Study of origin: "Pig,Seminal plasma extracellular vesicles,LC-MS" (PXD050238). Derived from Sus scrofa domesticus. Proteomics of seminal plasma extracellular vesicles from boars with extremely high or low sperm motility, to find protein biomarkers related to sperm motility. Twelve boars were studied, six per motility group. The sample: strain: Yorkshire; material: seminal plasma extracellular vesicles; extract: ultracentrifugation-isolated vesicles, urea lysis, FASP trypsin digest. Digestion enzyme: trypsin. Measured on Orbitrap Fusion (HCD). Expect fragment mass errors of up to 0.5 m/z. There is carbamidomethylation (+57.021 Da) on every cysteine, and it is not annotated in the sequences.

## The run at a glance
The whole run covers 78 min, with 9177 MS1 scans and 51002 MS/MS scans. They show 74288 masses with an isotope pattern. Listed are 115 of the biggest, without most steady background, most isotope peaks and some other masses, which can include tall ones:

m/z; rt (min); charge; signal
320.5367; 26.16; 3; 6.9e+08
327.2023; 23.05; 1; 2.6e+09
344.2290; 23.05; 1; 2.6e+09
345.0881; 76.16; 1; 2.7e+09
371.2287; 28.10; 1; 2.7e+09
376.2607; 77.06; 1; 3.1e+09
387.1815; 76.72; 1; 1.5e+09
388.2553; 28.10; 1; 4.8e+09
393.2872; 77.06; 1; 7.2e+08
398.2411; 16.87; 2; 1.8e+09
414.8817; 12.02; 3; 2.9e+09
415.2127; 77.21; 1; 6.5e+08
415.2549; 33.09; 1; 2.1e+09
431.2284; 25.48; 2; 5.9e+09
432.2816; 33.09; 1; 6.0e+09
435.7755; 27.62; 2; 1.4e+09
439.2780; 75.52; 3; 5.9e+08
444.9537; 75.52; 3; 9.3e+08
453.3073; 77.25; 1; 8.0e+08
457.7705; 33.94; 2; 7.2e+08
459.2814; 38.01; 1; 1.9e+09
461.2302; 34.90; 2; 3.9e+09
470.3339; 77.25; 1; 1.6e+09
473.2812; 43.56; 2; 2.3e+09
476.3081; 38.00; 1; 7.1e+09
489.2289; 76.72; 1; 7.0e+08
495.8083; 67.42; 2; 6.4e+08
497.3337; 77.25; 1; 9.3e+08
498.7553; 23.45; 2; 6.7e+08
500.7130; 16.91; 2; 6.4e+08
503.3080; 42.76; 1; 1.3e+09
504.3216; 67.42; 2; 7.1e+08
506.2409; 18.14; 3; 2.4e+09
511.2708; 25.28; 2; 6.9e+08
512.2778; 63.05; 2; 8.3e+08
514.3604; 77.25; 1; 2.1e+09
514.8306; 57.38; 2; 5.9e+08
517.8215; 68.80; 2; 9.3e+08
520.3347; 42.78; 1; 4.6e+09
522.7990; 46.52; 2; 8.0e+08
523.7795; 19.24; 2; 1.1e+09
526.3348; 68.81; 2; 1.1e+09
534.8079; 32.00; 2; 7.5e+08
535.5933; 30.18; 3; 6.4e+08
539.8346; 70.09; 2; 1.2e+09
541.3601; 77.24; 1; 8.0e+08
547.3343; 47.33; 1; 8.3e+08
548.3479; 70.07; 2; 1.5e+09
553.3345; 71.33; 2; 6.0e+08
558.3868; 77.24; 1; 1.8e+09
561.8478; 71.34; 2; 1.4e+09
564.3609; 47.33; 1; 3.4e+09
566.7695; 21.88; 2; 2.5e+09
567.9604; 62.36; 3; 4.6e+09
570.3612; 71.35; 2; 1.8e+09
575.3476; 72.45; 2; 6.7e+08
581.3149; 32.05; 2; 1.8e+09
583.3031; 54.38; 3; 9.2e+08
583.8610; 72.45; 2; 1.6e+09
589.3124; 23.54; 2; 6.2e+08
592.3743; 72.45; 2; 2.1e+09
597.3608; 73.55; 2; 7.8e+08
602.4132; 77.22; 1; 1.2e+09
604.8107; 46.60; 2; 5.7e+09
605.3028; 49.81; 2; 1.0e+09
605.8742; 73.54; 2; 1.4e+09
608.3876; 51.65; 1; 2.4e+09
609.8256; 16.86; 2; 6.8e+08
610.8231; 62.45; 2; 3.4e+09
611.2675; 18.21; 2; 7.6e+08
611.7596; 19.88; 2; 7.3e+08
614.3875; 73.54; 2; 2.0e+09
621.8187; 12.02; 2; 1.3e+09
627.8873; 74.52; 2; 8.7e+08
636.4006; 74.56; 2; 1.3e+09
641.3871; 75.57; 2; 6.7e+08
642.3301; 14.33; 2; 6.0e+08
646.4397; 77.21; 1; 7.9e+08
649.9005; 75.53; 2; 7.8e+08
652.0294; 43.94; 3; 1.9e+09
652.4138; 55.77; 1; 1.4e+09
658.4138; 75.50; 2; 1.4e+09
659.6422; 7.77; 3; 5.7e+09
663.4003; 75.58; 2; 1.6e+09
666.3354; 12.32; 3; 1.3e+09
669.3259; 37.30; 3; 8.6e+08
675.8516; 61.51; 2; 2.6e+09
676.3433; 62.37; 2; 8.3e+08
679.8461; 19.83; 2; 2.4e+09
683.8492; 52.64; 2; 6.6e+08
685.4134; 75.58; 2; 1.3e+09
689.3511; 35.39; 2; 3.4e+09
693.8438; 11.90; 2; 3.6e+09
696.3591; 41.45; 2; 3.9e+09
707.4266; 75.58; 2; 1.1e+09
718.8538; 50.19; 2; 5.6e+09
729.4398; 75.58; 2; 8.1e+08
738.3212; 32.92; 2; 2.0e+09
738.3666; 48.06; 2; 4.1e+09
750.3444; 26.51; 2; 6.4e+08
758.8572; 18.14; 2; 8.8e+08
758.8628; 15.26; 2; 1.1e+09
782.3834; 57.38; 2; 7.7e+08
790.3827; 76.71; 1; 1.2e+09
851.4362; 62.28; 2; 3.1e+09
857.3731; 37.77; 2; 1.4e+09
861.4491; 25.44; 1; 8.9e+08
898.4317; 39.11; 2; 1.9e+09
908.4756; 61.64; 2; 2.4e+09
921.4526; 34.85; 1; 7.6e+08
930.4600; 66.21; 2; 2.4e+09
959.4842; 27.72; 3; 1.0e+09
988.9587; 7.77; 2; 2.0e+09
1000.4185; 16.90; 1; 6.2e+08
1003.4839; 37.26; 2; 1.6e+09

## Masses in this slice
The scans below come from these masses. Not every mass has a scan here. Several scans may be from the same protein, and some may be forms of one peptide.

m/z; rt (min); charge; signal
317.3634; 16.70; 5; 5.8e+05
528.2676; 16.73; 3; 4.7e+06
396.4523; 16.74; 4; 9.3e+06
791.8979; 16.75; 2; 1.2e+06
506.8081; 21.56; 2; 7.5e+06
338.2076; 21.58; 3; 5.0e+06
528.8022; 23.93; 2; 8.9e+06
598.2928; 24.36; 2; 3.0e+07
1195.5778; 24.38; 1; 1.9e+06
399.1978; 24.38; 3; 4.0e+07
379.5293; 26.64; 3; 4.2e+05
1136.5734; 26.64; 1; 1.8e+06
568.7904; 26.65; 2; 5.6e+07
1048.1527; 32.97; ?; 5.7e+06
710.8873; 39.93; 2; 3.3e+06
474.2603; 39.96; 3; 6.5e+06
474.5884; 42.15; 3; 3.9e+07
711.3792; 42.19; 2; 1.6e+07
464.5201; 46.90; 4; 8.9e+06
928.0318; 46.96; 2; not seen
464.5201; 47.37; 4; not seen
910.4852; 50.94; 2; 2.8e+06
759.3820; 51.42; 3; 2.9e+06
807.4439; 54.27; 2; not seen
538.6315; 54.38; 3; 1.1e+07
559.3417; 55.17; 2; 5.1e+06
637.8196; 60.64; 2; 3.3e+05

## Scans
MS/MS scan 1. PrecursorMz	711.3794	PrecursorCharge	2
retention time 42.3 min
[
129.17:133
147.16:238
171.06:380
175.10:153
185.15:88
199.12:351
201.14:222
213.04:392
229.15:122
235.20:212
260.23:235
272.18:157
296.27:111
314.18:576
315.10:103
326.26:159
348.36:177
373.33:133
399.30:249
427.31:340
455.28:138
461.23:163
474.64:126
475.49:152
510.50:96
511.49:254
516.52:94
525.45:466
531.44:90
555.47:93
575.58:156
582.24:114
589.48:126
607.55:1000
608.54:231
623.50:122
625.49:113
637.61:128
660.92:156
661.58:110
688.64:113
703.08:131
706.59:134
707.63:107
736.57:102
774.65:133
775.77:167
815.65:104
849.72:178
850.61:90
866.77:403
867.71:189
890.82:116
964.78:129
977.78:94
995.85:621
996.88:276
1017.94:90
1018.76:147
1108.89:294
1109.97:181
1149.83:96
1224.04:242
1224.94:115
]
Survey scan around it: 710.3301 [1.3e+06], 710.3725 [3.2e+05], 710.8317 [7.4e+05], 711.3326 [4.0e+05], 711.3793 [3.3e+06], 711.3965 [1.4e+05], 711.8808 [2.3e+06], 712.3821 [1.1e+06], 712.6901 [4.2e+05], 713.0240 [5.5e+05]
Marked peaks: 129.17 y1-18 | 147.16 y1 | 171.06 a2 | 199.12 b2 | 260.23 y2 | 296.27 b3-18 | 314.18 b3 | 373.33 y3 | 399.30 a4 | 427.31 b4 | 510.50 y4 | 525.45 b9^2 | 589.48 y5-18 | 607.55 y5 | 608.54 y5+i | 660.92 y11^2 | 706.59 y6 | 815.65 b7 | 866.77 y7 | 867.71 y7+i | 995.85 y8 | 996.88 y8+i | 1108.89 y9 | 1109.97 y9+i
Peptide call: TPN[+0.9840]IECVPHLIK [99%]

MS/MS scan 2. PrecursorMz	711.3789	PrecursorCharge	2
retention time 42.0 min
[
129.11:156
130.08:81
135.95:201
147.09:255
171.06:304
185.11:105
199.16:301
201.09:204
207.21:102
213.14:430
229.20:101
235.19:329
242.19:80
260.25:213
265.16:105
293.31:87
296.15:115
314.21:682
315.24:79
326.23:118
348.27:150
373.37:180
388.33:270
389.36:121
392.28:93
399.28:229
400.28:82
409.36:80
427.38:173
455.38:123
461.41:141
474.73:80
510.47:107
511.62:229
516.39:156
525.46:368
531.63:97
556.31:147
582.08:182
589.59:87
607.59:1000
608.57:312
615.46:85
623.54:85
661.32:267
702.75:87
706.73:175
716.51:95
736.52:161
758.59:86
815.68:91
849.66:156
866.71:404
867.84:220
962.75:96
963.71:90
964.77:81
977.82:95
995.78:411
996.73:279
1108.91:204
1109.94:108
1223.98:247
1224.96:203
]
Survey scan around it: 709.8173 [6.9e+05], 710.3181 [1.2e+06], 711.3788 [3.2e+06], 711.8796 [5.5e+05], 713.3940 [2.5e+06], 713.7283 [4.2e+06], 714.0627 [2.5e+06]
The same precursor as scan 1 and at about the same time. Recurring here: that scan's y2, y3, y4, y5, y6, y7, y8 and y9.
Marked peaks: 147.09 y1 | 171.06 a2 | 199.16 b2 | 260.25 y2 | 296.15 b3-18 | 314.21 b3 | 373.37 y3 | 399.28 a4 | 409.36 b4-18 | 427.38 b4 | 510.47 y4 | 525.46 b9^2 | 556.31 b5 | 582.08 b10^2 | 589.59 y5-18 | 607.59 y5 | 608.57 y5+i | 702.75 precursor-18^2 | 706.73 y6 | 716.51 b6 | 815.68 b7 | 849.66 y7-17 | 866.71 y7 | 867.84 y7+i | 995.78 y8 | 996.73 y8+i | 1108.91 y9 | 1109.94 y9+i | 1223.98 y10 | 1224.96 y10+i
Peptide call: TPN[+0.9840]IECVPHLIK [99%]

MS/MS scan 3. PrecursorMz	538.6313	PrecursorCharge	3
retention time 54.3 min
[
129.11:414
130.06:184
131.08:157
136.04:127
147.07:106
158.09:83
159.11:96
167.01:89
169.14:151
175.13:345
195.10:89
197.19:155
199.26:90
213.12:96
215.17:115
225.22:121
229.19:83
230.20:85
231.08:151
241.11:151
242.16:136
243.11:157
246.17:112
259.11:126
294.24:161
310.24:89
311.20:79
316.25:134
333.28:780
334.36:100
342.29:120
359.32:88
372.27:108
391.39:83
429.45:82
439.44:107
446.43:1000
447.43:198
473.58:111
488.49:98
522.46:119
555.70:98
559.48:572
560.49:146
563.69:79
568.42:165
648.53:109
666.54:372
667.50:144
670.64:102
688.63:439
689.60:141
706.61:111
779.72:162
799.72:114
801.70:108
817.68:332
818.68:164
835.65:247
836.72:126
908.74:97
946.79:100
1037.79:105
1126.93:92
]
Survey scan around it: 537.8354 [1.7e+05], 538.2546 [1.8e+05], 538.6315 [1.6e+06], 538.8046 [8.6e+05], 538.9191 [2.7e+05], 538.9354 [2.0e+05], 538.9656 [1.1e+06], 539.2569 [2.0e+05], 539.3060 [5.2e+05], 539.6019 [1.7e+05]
Marked peaks: 175.13 y1 | 241.11 b2-18 | 246.17 y2 | 259.11 b2 | 316.25 y3-17 | 333.28 y3 | 342.29 b3-18 | 429.45 y4-17 | 446.43 y4 | 447.43 y4+i | 488.49 b4 | 559.48 y5 | 560.49 y5+i | 563.69 y10^2 | 568.42 b5-17 | 666.54 b6-18 | 667.50 b6-18+i | 688.63 y6 | 689.60 y6+i | 817.68 y7 | 818.68 y7+i | 1126.93 y10
Peptide call: EETKPVLEELISAR [99%]

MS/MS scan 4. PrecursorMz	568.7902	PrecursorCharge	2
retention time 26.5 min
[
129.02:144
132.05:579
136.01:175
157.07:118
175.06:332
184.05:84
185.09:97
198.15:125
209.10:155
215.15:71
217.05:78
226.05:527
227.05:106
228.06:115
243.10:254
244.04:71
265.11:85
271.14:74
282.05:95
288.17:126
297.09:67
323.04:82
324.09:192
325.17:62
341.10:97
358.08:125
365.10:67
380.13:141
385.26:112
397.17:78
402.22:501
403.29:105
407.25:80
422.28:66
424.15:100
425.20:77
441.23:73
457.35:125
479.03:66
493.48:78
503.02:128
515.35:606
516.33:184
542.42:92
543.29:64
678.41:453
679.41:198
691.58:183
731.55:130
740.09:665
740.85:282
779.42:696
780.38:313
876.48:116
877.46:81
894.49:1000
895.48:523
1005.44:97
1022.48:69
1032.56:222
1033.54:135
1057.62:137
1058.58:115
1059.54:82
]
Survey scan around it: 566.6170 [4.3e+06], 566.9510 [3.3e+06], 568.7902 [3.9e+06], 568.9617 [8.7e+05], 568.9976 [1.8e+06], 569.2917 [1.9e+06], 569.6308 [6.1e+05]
Marked peaks: 136.01 imm(Y) | 157.07 y1-18 | 175.06 y1 | 215.15 a2 | 226.05 b2-17 | 243.10 b2 | 271.14 y2-17 | 288.17 y2 | 341.10 b3-17 | 358.08 b3 | 385.26 y3-17 | 402.22 y3 | 403.29 y3+i | 441.23 b4-18 | 515.35 y4 | 516.33 y4+i | 678.41 y5 | 679.41 y5+i | 779.42 y6 | 780.38 y6+i | 876.48 y7-18 | 894.49 y7 | 895.48 y7+i | 1022.48 y8
Peptide call: NQDTYINIR [99%]

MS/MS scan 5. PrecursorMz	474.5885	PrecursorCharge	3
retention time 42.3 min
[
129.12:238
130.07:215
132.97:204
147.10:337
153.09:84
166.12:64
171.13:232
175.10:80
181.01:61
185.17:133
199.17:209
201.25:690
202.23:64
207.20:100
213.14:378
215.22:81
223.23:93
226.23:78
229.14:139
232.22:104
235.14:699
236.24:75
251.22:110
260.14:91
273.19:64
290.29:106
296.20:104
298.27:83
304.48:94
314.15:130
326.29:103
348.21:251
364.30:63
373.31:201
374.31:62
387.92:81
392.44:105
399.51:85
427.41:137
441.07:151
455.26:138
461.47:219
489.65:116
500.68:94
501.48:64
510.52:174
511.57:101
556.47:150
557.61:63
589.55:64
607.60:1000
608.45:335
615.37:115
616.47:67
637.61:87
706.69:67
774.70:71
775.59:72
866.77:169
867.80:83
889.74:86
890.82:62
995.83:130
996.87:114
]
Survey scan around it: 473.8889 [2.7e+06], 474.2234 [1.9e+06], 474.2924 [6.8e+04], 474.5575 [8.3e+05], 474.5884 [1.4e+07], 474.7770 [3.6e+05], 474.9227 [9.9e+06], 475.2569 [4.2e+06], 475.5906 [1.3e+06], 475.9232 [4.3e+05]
Same neutral mass as scan 2, in a different charge state and at about the same time. Shared peaks include that scan's b5, y1, y3, y4, y5, y6, y7 and y8.
Marked peaks: 147.10 y1 | 199.17 b2 | 296.20 b3-18 | 304.48 y5^2 | 314.15 b3 | 373.31 y3 | 374.31 y3+i | 399.51 b7-18^2 or a4 | 427.41 b4 | 510.52 y4 | 556.47 b5 | 557.61 b5+i | 589.55 y5-18 | 607.60 y5 | 608.45 y5+i | 706.69 y6 | 866.77 y7 | 867.80 y7+i | 995.83 y8
Peptide call: TPN[+0.9840]IECVPHLIK [98%]

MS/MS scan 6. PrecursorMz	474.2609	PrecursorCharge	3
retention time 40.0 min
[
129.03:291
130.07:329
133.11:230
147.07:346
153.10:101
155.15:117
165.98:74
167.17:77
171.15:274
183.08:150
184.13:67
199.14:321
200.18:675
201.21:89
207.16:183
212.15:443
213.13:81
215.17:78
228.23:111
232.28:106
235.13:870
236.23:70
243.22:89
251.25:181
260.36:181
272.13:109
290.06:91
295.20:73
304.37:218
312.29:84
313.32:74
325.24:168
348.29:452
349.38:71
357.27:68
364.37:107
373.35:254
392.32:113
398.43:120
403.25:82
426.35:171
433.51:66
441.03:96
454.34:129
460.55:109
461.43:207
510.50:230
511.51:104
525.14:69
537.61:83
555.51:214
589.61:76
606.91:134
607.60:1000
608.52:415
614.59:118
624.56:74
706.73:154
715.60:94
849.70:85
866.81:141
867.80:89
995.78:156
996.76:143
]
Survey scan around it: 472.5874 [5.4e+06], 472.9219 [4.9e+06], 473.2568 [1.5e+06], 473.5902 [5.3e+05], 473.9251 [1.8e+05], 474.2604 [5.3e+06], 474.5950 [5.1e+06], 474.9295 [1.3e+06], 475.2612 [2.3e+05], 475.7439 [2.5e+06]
Compared with scan 2, this peptide measures about 0.98 Da lighter. Recurring here: that scan's y1, y2, y3, y4, y5, y6, y7 and y8.
Marked peaks: 147.07 y1 | 199.14 b2 | 260.36 y2 | 295.20 b3-18 | 304.37 y5^2 | 373.35 y3 | 426.35 b4 | 441.03 y11^3 | 510.50 y4 | 511.51 y4+i | 525.14 b9^2 | 555.51 b5 | 589.61 y5-18 | 607.60 y5 | 608.52 y5+i | 706.73 y6 | 715.60 b6 | 866.81 y7 | 867.80 y7+i | 995.78 y8
Peptide call: TPNIECVPHLIK [99%]

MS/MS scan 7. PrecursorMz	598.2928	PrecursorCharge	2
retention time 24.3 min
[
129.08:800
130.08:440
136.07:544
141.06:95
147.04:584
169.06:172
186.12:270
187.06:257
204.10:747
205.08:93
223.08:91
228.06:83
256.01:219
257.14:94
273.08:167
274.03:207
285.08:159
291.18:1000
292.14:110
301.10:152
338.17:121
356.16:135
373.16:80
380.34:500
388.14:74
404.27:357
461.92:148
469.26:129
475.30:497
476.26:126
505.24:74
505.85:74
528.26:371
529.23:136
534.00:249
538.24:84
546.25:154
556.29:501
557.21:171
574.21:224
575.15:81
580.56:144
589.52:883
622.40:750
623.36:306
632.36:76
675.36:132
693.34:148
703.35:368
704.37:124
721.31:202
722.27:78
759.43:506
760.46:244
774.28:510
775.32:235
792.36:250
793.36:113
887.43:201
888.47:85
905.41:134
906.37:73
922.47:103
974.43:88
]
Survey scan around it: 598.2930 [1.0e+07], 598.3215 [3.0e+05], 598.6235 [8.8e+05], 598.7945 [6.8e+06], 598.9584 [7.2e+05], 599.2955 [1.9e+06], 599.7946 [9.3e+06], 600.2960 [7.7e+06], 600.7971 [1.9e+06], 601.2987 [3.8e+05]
Marked peaks: 129.08 y1-18 | 136.07 imm(Y) | 147.04 y1 | 169.06 b2-18 | 186.12 y2-18 | 187.06 b2 | 204.10 y2 | 256.01 b3-18 | 274.03 b3 | 291.18 y3 | 380.34 y7^2 | 404.27 y4 | 461.92 y8^2 | 475.30 y5 | 476.26 y5+i | 505.24 y9^2 | 534.00 y10^2 | 546.25 a5 | 574.21 b5 | 575.15 b5+i | 589.52 precursor-18^2 | 622.40 y6 | 623.36 y6+i | 693.34 a6 | 721.31 b6 | 722.27 b6+i | 759.43 y7 | 760.46 y7+i | 792.36 b7 | 793.36 b7+i | 887.43 b8-18 | 888.47 b8-18+i | 905.41 b8 | 906.37 b8+i | 922.47 y8 | 974.43 b9-18
Peptide call: EGSYHFALSGK [99%]

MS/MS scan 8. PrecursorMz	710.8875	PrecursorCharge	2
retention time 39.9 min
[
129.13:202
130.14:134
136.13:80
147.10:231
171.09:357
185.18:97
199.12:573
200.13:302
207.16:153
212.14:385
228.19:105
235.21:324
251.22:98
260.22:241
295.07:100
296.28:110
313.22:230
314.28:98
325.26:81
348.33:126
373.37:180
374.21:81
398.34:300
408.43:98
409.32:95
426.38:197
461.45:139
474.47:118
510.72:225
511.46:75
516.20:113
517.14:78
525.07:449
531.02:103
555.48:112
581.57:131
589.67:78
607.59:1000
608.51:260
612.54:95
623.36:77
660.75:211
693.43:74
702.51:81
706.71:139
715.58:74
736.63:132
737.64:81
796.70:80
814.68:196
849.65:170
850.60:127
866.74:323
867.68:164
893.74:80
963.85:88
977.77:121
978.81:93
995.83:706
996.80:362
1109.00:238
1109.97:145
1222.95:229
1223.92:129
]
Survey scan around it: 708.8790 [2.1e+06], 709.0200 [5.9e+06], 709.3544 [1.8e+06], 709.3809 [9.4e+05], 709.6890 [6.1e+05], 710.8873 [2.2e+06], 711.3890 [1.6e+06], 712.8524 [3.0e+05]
Same neutral mass as scan 6, in a different charge state and at about the same time. The peaks in common include scan 6's y1, y2, y3, y4, y5, y6, y7 and y8.
Marked peaks: 129.13 y1-18 | 147.10 y1 | 171.09 a2 | 199.12 b2 | 260.22 y2 | 296.28 b3-17 | 313.22 b3 | 373.37 y3 | 398.34 a4 | 408.43 b4-18 | 426.38 b4 | 510.72 y4 | 525.07 b9^2 | 555.48 b5 | 581.57 b10^2 | 589.67 y5-18 | 607.59 y5 | 608.51 y5+i | 660.75 y11^2 | 706.71 y6 | 715.58 b6 | 796.70 b7-18 | 814.68 b7 | 849.65 y7-17 | 866.74 y7 | 867.68 y7+i | 893.74 b8-18 | 977.77 y8-18 | 978.81 y8-18+i | 995.83 y8 | 996.80 y8+i | 1109.00 y9 | 1109.97 y9+i | 1222.95 y10 | 1223.92 y10+i
Peptide call: TPNIECVPHLIK [99%]

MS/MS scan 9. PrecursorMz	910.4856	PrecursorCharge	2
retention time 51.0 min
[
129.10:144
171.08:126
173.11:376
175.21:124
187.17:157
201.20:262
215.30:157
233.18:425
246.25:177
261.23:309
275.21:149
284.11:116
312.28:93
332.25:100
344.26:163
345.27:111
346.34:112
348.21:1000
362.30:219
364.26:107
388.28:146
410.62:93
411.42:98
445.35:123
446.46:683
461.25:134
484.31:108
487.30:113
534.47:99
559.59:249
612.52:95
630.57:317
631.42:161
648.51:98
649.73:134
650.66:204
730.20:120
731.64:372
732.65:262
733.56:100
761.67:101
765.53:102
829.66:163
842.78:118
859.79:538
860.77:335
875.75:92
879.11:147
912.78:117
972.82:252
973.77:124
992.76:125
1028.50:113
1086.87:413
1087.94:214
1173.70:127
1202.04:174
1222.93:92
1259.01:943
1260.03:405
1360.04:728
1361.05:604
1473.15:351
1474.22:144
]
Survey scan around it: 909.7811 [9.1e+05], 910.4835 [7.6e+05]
Marked peaks: 173.11 a2 | 175.21 y1 | 201.20 b2 | 246.25 y2 | 348.21 b3 | 446.46 y4 | 461.25 b4 | 534.47 a5 | 559.59 y5 | 612.52 y6-18 | 630.57 y6 | 631.42 y6+i | 731.64 y7 | 842.78 y8-17 | 859.79 y8 | 860.77 y8+i | 972.82 y9 | 973.77 y9+i | 1086.87 y10 | 1087.94 y10+i | 1173.70 b11-17 | 1202.04 y11 | 1259.01 y12 | 1260.03 y12+i | 1360.04 y13 | 1361.05 y13+i | 1473.15 y14 | 1474.22 y14+i
Peptide call: TVM[+15.9949]ITGDNLQTAITVAR [99%]

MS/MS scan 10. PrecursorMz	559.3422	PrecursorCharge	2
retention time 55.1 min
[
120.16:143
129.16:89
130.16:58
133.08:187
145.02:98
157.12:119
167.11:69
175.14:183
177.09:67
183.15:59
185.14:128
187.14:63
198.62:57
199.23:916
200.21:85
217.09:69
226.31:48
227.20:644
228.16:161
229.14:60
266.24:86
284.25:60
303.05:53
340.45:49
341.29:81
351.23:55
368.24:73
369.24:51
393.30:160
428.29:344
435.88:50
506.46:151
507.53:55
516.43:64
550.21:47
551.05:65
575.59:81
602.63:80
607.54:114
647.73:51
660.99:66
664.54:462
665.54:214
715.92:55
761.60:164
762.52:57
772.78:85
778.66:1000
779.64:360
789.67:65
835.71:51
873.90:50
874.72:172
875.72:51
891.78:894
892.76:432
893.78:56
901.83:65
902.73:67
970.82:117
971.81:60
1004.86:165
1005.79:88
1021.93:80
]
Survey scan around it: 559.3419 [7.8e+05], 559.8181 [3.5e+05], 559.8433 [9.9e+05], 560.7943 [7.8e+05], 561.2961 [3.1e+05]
Marked peaks: 120.16 imm(F) | 157.12 y1-18 | 175.14 y1 | 199.23 a2 | 227.20 b2 | 340.45 b3 | 393.30 y3 | 506.46 y4 | 507.53 y4+i | 607.54 y5 | 664.54 y6 | 665.54 y6+i | 761.60 y7-17 | 762.52 y7-17+i | 778.66 y7 | 779.64 y7+i | 874.72 y8-17 | 875.72 y8-17+i | 891.78 y8 | 892.76 y8+i | 1004.86 y9 | 1005.79 y9+i
Peptide call: ILINGTIFAR [99%]

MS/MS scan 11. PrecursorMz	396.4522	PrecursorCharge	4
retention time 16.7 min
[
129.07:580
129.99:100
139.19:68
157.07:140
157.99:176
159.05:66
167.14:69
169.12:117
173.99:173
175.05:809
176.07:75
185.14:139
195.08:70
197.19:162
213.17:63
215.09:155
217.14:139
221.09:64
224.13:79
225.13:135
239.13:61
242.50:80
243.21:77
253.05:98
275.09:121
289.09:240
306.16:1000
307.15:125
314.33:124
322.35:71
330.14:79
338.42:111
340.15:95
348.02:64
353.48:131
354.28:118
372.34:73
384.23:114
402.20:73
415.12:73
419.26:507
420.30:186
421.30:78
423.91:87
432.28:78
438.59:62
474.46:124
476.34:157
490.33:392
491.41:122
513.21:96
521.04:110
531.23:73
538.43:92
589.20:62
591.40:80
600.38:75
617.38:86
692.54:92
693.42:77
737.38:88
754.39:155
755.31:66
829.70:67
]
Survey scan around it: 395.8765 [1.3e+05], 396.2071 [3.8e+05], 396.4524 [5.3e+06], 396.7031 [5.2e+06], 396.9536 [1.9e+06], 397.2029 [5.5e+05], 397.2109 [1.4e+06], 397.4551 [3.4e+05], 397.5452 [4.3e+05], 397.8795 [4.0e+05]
Marked peaks: 175.05 y1 | 224.13 b2-18 | 225.13 b2-17 | 306.16 y2 | 402.20 y3-17 | 419.26 y3 | 420.30 y3+i | 490.33 y4 | 491.41 y4+i | 538.43 b9-18^2 | 591.40 y5 | 600.38 b5-17 | 617.38 b5 | 692.54 y6 | 754.39 b6 | 755.31 b6+i
Peptide call: KLEMDHHTTALMR [99%]

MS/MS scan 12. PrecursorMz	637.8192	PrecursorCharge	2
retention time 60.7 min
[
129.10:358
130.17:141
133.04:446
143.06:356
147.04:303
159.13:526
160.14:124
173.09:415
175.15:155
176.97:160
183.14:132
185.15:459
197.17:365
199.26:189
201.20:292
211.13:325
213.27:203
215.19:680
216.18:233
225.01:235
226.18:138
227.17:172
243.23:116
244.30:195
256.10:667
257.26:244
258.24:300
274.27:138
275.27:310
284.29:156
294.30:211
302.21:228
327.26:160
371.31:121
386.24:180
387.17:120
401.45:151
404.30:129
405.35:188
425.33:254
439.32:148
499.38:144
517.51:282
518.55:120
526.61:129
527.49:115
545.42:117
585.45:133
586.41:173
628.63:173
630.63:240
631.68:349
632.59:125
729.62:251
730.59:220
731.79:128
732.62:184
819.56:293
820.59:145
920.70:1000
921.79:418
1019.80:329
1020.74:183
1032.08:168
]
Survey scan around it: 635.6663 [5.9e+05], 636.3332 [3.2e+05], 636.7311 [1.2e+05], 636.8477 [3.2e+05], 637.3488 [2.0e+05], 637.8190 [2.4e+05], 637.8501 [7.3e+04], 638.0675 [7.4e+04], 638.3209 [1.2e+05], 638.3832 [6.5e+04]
Marked peaks: 129.10 y1-18 | 143.06 b2 | 147.04 y1 | 256.10 b3 | 294.30 y2 | 327.26 a4 | 425.33 y3 | 585.45 y4 | 819.56 y6 | 820.59 y6+i | 920.70 y7 | 921.79 y7+i | 1019.80 y8 | 1020.74 y8+i
Peptide call: AALVTSFCMFK [99%]

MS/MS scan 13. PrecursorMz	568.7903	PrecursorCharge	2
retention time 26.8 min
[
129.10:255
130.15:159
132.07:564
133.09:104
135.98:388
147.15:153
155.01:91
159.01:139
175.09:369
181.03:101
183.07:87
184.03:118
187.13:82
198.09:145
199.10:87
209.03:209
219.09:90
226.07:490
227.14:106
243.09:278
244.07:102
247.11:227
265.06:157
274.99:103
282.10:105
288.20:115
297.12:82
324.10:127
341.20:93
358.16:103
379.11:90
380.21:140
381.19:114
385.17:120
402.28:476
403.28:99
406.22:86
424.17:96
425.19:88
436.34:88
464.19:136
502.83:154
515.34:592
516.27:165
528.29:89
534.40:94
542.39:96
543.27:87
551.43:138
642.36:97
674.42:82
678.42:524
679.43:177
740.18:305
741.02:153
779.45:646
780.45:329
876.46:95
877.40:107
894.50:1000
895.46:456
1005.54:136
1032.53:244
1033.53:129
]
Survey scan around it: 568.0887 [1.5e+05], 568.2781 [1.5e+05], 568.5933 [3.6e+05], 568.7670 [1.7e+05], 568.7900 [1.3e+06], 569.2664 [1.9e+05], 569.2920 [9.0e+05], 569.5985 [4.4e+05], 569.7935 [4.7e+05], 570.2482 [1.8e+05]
Same precursor as scan 4 and at about the same time. Shared peaks include scan 4's b3, y1, y2, y3, y4, y5, y6 and y7.
Marked peaks: 135.98 imm(Y) | 175.09 y1 | 226.07 b2-17 | 243.09 b2 | 288.20 y2 | 341.20 b3-17 | 358.16 b3 | 402.28 y3 | 403.28 y3+i | 515.34 y4 | 516.27 y4+i | 678.42 y5 | 679.43 y5+i | 779.45 y6 | 780.45 y6+i | 876.46 y7-18 | 894.50 y7 | 895.46 y7+i | 1005.54 y8-17
Peptide call: NQDTYINIR [99%]

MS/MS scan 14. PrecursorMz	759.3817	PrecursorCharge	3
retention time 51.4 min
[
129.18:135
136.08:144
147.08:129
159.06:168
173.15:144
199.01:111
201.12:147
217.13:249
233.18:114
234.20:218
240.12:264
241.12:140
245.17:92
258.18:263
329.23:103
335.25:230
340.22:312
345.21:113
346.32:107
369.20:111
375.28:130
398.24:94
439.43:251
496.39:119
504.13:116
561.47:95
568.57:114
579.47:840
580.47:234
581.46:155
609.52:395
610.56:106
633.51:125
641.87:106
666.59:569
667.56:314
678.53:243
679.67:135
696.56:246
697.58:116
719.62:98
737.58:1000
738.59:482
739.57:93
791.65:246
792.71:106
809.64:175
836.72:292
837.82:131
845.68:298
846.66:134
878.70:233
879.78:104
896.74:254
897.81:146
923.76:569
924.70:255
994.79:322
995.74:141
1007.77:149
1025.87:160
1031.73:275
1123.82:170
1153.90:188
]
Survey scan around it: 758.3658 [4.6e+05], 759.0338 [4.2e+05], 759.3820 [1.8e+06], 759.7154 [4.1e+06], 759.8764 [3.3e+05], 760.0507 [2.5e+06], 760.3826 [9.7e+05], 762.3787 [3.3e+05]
Marked peaks: 234.20 y2 | 335.25 y3 | 340.22 b3 | 439.43 b4 | 496.39 b5 | 561.47 y5-18 | 568.57 b11-18^2 | 579.47 y5 | 580.47 y5+i | 609.52 b6 | 610.56 b6+i | 641.87 b12^2 | 666.59 y6 | 667.56 y6+i | 678.53 b7-18 | 679.67 b7-18+i | 696.56 b7 | 697.58 b7+i | 719.62 y7-18 | 737.58 y7 | 738.59 y7+i | 809.64 b8 | 836.72 y8 | 837.82 y8+i | 878.70 b9-18 | 879.78 b9-18+i | 896.74 b9 | 897.81 b9+i | 923.76 y9 | 924.70 y9+i | 994.79 y10 | 995.74 y10+i | 1007.77 b10-18 | 1025.87 b10 | 1123.82 y11 | 1153.90 b11
Peptide call: MAHVGISLSEQEASVASPFTSK [99%]

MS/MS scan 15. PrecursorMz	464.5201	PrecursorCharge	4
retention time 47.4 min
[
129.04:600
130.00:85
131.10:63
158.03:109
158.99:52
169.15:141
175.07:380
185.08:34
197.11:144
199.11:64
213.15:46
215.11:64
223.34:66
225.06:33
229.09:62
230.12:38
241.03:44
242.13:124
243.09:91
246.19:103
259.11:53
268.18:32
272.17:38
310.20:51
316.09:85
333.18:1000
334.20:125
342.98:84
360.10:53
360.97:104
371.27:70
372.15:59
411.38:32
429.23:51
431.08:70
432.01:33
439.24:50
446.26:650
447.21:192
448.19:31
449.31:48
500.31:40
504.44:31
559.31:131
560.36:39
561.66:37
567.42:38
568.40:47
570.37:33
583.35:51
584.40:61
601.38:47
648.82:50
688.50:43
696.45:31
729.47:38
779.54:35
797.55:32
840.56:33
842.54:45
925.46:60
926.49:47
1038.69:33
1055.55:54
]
Against scan 3, this peptide measures about 241.18 Da heavier. Recurring here: that scan's y1, y2, y3, y4, y5 and y6. Moved by the same mass: scan 3's b2 to 500.31 (b4 here), b4 to 729.47 (b6 here).
Marked peaks: 158.03 y1-17 | 175.07 y1 | 229.09 y2-17 | 242.13 b2 | 246.19 y2 | 316.09 y3-17 | 333.18 y3 | 371.27 b3 | 429.23 y4-17 | 446.26 y4 | 447.21 y4+i | 500.31 b4 | 559.31 y5 | 560.36 y5+i | 583.35 b5-18 | 601.38 b5 | 648.82 b11^2 | 688.50 y6 | 729.47 b6 | 925.46 b8 | 1038.69 b9
Peptide call: LKEETKPVLEELISAR [99%]

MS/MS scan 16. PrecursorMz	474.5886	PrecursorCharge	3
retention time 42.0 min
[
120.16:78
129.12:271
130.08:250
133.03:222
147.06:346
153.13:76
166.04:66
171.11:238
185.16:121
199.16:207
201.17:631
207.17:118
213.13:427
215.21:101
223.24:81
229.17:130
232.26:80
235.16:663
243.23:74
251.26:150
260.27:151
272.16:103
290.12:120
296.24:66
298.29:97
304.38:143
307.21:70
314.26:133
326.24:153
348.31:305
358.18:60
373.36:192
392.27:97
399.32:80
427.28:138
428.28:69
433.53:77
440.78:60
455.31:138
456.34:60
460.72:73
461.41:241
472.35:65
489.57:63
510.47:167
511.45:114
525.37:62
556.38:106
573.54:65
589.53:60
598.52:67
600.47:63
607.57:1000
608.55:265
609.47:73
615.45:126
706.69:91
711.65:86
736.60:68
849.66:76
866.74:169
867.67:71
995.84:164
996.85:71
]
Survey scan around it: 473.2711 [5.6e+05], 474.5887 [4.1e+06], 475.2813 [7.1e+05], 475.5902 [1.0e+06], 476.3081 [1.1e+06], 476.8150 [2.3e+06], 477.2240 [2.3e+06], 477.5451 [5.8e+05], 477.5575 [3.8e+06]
The same neutral mass as scan 1, in a different charge state and at about the same time. Shared peaks include scan 1's b4, b9^2, y1, y2, y3, y4, y5 and y6.
Marked peaks: 129.12 y1-18 | 147.06 y1 | 171.11 a2 | 199.16 b2 | 243.23 y2-17 | 260.27 y2 | 296.24 b3-18 | 304.38 y5^2 | 314.26 b3 | 373.36 y3 | 427.28 b4 | 510.47 y4 | 525.37 b9^2 | 556.38 b5 | 589.53 y5-18 | 607.57 y5 | 608.55 y5+i | 706.69 y6
Peptide call: TPN[+0.9840]IECVPHLIK [98%]

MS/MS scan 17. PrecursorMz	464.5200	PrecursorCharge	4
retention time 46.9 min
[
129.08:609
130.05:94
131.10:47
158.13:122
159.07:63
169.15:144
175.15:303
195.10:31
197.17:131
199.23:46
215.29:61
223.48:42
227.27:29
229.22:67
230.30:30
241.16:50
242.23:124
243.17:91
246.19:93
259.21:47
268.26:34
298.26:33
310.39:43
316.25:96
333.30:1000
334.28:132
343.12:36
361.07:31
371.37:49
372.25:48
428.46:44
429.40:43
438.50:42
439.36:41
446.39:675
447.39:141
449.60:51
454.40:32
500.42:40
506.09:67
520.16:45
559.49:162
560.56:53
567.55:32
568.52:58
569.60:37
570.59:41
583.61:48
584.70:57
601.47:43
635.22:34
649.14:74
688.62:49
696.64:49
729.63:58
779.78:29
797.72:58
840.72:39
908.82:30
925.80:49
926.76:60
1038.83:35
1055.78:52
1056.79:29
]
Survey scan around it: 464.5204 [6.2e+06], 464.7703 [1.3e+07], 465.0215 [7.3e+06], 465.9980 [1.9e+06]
Same precursor as scan 15 and at about the same time. The peaks in common include that scan's b9, b11^2, y1, y2, y3, y4, y5 and y6.
Marked peaks: 158.13 y1-17 | 175.15 y1 | 229.22 y2-17 | 242.23 b2 | 246.19 y2 | 316.25 y3-17 | 333.30 y3 | 371.37 b3 | 446.39 y4 | 447.39 y4+i | 500.42 b4 | 520.16 b9^2 | 559.49 y5 | 560.56 y5+i | 601.47 b5 | 649.14 b11^2 | 688.62 y6 | 729.63 b6 | 925.80 b8 | 1038.83 b9
Peptide call: LKEETKPVLEELISAR [99%]

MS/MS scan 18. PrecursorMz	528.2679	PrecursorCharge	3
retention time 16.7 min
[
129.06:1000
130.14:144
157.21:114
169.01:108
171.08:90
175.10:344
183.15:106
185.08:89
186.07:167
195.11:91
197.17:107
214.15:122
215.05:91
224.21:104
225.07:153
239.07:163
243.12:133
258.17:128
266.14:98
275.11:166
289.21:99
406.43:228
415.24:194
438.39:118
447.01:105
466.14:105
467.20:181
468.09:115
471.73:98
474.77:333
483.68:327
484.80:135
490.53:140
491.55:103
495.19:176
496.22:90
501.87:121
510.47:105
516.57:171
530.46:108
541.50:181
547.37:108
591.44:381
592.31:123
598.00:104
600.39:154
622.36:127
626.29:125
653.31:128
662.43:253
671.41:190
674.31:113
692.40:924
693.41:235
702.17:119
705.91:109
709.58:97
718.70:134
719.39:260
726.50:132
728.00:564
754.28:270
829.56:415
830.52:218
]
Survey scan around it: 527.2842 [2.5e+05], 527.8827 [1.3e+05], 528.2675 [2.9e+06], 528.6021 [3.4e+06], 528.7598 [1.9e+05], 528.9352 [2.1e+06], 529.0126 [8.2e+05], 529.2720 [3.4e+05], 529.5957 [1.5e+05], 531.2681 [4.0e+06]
Same neutral mass as scan 11, at another charge and at about the same time. Shared peaks include that scan's b6, y1, y5 and y6.
Marked peaks: 175.10 y1 | 214.15 a2 | 224.21 b2-18 | 415.24 y7^2 | 474.77 y8-18^2 | 483.68 y8^2 | 541.50 y9^2 | 547.37 b9^2 | 591.44 y5 | 592.31 y5+i | 671.41 y11^2 | 692.40 y6 | 693.41 y6+i | 728.00 y12^2 | 754.28 b6 | 829.56 y7 | 830.52 y7+i
Peptide call: KLEMDHHTTALMR [99%]

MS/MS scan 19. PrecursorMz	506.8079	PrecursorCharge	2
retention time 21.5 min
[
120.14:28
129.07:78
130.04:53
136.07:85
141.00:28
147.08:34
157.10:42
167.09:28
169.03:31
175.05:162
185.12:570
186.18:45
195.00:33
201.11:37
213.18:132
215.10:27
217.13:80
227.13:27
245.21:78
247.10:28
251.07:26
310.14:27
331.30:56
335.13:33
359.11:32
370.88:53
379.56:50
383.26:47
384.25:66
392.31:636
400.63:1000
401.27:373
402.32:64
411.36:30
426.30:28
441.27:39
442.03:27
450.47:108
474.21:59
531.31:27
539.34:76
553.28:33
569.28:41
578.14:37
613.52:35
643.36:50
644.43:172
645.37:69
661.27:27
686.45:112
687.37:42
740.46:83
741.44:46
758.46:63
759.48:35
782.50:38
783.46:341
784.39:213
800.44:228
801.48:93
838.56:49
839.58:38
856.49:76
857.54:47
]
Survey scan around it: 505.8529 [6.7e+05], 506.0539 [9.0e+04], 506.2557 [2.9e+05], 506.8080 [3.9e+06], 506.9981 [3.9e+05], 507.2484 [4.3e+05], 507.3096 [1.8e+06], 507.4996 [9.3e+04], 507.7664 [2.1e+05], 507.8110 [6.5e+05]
Marked peaks: 120.14 imm(F) | 157.10 y1-18 | 175.05 y1 | 185.12 a2 | 213.18 b2 | 215.10 y2-17 | 310.14 b3 | 400.63 y7^2 or y4 | 450.47 y8^2 | 539.34 y5-17 | 613.52 b5 | 686.45 y6-17 | 687.37 y6-17+i | 783.46 y7-17 | 784.39 y7-17+i | 800.44 y7 | 801.48 y7+i | 838.56 b8
Peptide call: LVPFRPAGR [95%]

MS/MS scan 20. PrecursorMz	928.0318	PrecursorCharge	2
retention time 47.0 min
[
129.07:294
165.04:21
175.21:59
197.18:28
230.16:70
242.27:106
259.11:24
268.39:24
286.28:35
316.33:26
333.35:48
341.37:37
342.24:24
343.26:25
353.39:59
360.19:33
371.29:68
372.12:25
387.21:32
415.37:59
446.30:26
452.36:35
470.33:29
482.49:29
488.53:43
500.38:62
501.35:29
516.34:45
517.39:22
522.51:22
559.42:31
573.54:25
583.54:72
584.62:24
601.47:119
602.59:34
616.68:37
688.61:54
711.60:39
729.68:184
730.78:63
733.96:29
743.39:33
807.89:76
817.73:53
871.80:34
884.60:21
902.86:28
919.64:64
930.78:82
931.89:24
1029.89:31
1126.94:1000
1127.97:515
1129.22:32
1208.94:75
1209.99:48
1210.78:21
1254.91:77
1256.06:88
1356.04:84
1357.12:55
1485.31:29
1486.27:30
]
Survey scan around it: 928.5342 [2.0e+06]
The same neutral mass as scan 17, in a different charge state and at about the same time. The peaks in common include that scan's b4, b5, b6, y1, y3, y4, y5 and y6.
Marked peaks: 175.21 y1 | 242.27 b2 | 316.33 y3-17 | 333.35 y3 | 343.26 a3 | 353.39 b3-18 | 371.29 b3 | 372.12 b3+i | 446.30 y4 | 482.49 b4-18 | 500.38 b4 | 559.42 y5 | 573.54 a5 | 583.54 b5-18 | 601.47 b5 | 602.59 b5+i | 688.61 y6 | 711.60 b6-18 | 729.68 b6 | 730.78 b6+i | 817.73 y7 | 871.80 y15^2 | 930.78 y8 | 931.89 y8+i | 1029.89 y9 | 1126.94 y10 | 1127.97 y10+i | 1254.91 y11 | 1356.04 y12 | 1357.12 y12+i
Peptide call: LKEETKPVLEELISAR [99%]

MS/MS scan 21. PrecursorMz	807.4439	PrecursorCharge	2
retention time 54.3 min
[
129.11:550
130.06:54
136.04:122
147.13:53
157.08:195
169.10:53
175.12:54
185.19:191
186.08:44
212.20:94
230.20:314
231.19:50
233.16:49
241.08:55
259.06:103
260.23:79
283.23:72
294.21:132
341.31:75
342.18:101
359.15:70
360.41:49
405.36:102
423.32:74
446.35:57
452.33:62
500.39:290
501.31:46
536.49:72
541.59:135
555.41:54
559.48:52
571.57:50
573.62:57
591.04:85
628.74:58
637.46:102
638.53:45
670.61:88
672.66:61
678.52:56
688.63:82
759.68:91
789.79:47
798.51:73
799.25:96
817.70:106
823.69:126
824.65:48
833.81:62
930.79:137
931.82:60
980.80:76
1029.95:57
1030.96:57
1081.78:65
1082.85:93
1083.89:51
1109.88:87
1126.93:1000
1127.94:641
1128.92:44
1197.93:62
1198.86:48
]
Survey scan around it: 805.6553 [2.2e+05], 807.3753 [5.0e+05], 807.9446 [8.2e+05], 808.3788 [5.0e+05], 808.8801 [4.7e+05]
The same neutral mass as scan 3, at another charge and at about the same time. Recurring here: scan 3's y4, y5, y6, y7 and y10.
Marked peaks: 360.41 b3 | 446.35 y4 | 541.59 y5-18 | 559.48 y5 | 670.61 y6-18 | 688.63 y6 | 817.70 y7 | 930.79 y8 | 931.82 y8+i | 1029.95 y9 | 1109.88 y10-17 | 1126.93 y10 | 1127.94 y10+i
Peptide call: EETKPVLEELISAR [99%]

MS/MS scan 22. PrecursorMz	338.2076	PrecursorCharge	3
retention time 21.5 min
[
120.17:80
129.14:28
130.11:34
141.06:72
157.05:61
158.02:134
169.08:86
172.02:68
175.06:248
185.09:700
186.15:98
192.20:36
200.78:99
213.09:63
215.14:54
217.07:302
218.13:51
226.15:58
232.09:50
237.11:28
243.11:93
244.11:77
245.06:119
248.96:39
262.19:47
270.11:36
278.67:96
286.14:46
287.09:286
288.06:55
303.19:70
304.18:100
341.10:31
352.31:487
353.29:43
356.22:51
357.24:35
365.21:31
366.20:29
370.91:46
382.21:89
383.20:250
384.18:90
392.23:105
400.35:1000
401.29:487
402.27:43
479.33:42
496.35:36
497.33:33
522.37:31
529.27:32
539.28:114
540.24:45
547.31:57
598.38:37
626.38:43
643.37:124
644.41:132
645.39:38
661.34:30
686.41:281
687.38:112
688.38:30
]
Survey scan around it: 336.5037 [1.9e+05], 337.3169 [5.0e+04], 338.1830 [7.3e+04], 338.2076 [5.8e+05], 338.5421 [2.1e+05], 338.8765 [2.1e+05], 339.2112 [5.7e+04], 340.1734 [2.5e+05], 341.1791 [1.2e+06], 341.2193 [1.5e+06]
Marked peaks: 120.17 imm(F) | 158.02 y1-17 | 175.06 y1 | 185.09 a2 | 200.78 y4^2 | 213.09 b2 | 232.09 y2 | 278.67 y5^2 | 303.19 y3 | 352.31 y6^2 | 382.21 b7-18^2 | 400.35 y4 | 539.28 y5-17 | 540.24 y5-17+i | 686.41 y6-17 | 687.38 y6-17+i
Peptide call: LVPFRPAGR [99%]

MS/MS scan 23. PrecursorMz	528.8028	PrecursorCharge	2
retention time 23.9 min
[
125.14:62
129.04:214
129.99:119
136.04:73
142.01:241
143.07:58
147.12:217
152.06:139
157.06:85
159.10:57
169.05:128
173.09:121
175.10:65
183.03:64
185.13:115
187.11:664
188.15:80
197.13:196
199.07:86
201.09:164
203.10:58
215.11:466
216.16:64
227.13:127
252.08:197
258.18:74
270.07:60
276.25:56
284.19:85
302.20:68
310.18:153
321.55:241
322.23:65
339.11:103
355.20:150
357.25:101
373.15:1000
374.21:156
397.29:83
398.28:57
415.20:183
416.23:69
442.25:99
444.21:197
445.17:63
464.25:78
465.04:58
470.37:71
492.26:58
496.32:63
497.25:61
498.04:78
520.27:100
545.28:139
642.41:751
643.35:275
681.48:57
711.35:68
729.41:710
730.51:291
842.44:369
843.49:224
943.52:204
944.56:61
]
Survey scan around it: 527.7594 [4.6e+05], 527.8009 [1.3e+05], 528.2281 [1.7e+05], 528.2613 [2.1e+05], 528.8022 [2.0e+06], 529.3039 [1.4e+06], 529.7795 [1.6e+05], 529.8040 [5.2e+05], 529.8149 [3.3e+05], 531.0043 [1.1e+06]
Marked peaks: 129.04 y1-18 | 147.12 y1 | 187.11 a2 | 197.13 b2-18 | 215.11 b2 | 258.18 y2-18 | 276.25 y2 | 310.18 b3-18 | 355.20 y3-18 | 373.15 y3 | 374.21 y3+i | 397.29 b4-18 | 415.20 b4 | 416.23 b4+i | 444.21 y4 | 445.17 y4+i | 545.28 y5 | 642.41 y6 | 643.35 y6+i | 711.35 y7-18 | 729.41 y7 | 730.51 y7+i | 842.44 y8 | 843.49 y8+i | 943.52 y9 | 944.56 y9+i
Peptide call: LTISPTAPEK [99%]

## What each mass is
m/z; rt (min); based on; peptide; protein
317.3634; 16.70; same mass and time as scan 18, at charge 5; KLEMDHHTTALMR; Cation-transporting ATPase (A0A8D1GKN6)
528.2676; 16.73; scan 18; KLEMDHHTTALMR; Cation-transporting ATPase (A0A8D1GKN6)
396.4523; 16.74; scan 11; KLEMDHHTTALMR; Cation-transporting ATPase (A0A8D1GKN6)
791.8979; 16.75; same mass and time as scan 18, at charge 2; KLEMDHHTTALMR; Cation-transporting ATPase (A0A8D1GKN6)
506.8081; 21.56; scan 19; LVPFRPAGR; Cation-transporting ATPase (A0A8D1GKN6)
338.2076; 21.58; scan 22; LVPFRPAGR; Cation-transporting ATPase (A0A8D1GKN6)
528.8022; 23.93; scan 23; LTISPTAPEK; Cation-transporting ATPase (A0A8D1GKN6)
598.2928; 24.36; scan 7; EGSYHFALSGK; Cation-transporting ATPase (A0A8D1GKN6)
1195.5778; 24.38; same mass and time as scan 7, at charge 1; EGSYHFALSGK; Cation-transporting ATPase (A0A8D1GKN6)
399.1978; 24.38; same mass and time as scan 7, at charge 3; EGSYHFALSGK; Cation-transporting ATPase (A0A8D1GKN6)
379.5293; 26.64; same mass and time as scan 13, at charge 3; NQDTYINIR; Cation-transporting ATPase (A0A8D1GKN6)
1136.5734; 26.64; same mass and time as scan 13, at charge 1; NQDTYINIR; Cation-transporting ATPase (A0A8D1GKN6)
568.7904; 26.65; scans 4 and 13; NQDTYINIR; Cation-transporting ATPase (A0A8D1GKN6)
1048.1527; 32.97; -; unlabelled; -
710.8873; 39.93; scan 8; TPNIECVPHLIK; Cation-transporting ATPase (A0A8D1GKN6)
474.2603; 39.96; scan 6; TPNIECVPHLIK; Cation-transporting ATPase (A0A8D1GKN6)
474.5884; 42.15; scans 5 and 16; TPN[+0.9840]IECVPHLIK; Cation-transporting ATPase (A0A8D1GKN6)
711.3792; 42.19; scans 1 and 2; TPN[+0.9840]IECVPHLIK; Cation-transporting ATPase (A0A8D1GKN6)
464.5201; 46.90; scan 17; LKEETKPVLEELISAR; Cation-transporting ATPase (A0A8D1GKN6)
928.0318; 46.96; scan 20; LKEETKPVLEELISAR; Cation-transporting ATPase (A0A8D1GKN6)
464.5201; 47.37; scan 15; LKEETKPVLEELISAR; Cation-transporting ATPase (A0A8D1GKN6)
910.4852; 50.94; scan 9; TVM[+15.9949]ITGDNLQTAITVAR; Cation-transporting ATPase (A0A8D1GKN6)
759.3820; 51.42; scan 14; MAHVGISLSEQEASVASPFTSK; Cation-transporting ATPase (A0A8D1GKN6)
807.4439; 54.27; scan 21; EETKPVLEELISAR; Cation-transporting ATPase (A0A8D1GKN6)
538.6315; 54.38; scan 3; EETKPVLEELISAR; Cation-transporting ATPase (A0A8D1GKN6)
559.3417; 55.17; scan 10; ILINGTIFAR; Cation-transporting ATPase (A0A8D1GKN6)
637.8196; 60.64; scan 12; AALVTSFCMFK; Cation-transporting ATPase (A0A8D1GKN6)

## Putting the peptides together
- Scans 1, 2, 3, 4, 5, 6, 7, 8, 9, 10, 11, 12, 13, 14, 15, 16, 17, 18, 19, 20, 21, 22 and 23: 12 peptides of Cation-transporting ATPase (A0A8D1GKN6). These scans cover residues 665-677, 696-711, 714-730, 772-780, 789-799, 815-824, 859-892, 896-906, 958-966 and 1018-1027 of its 1197 residues.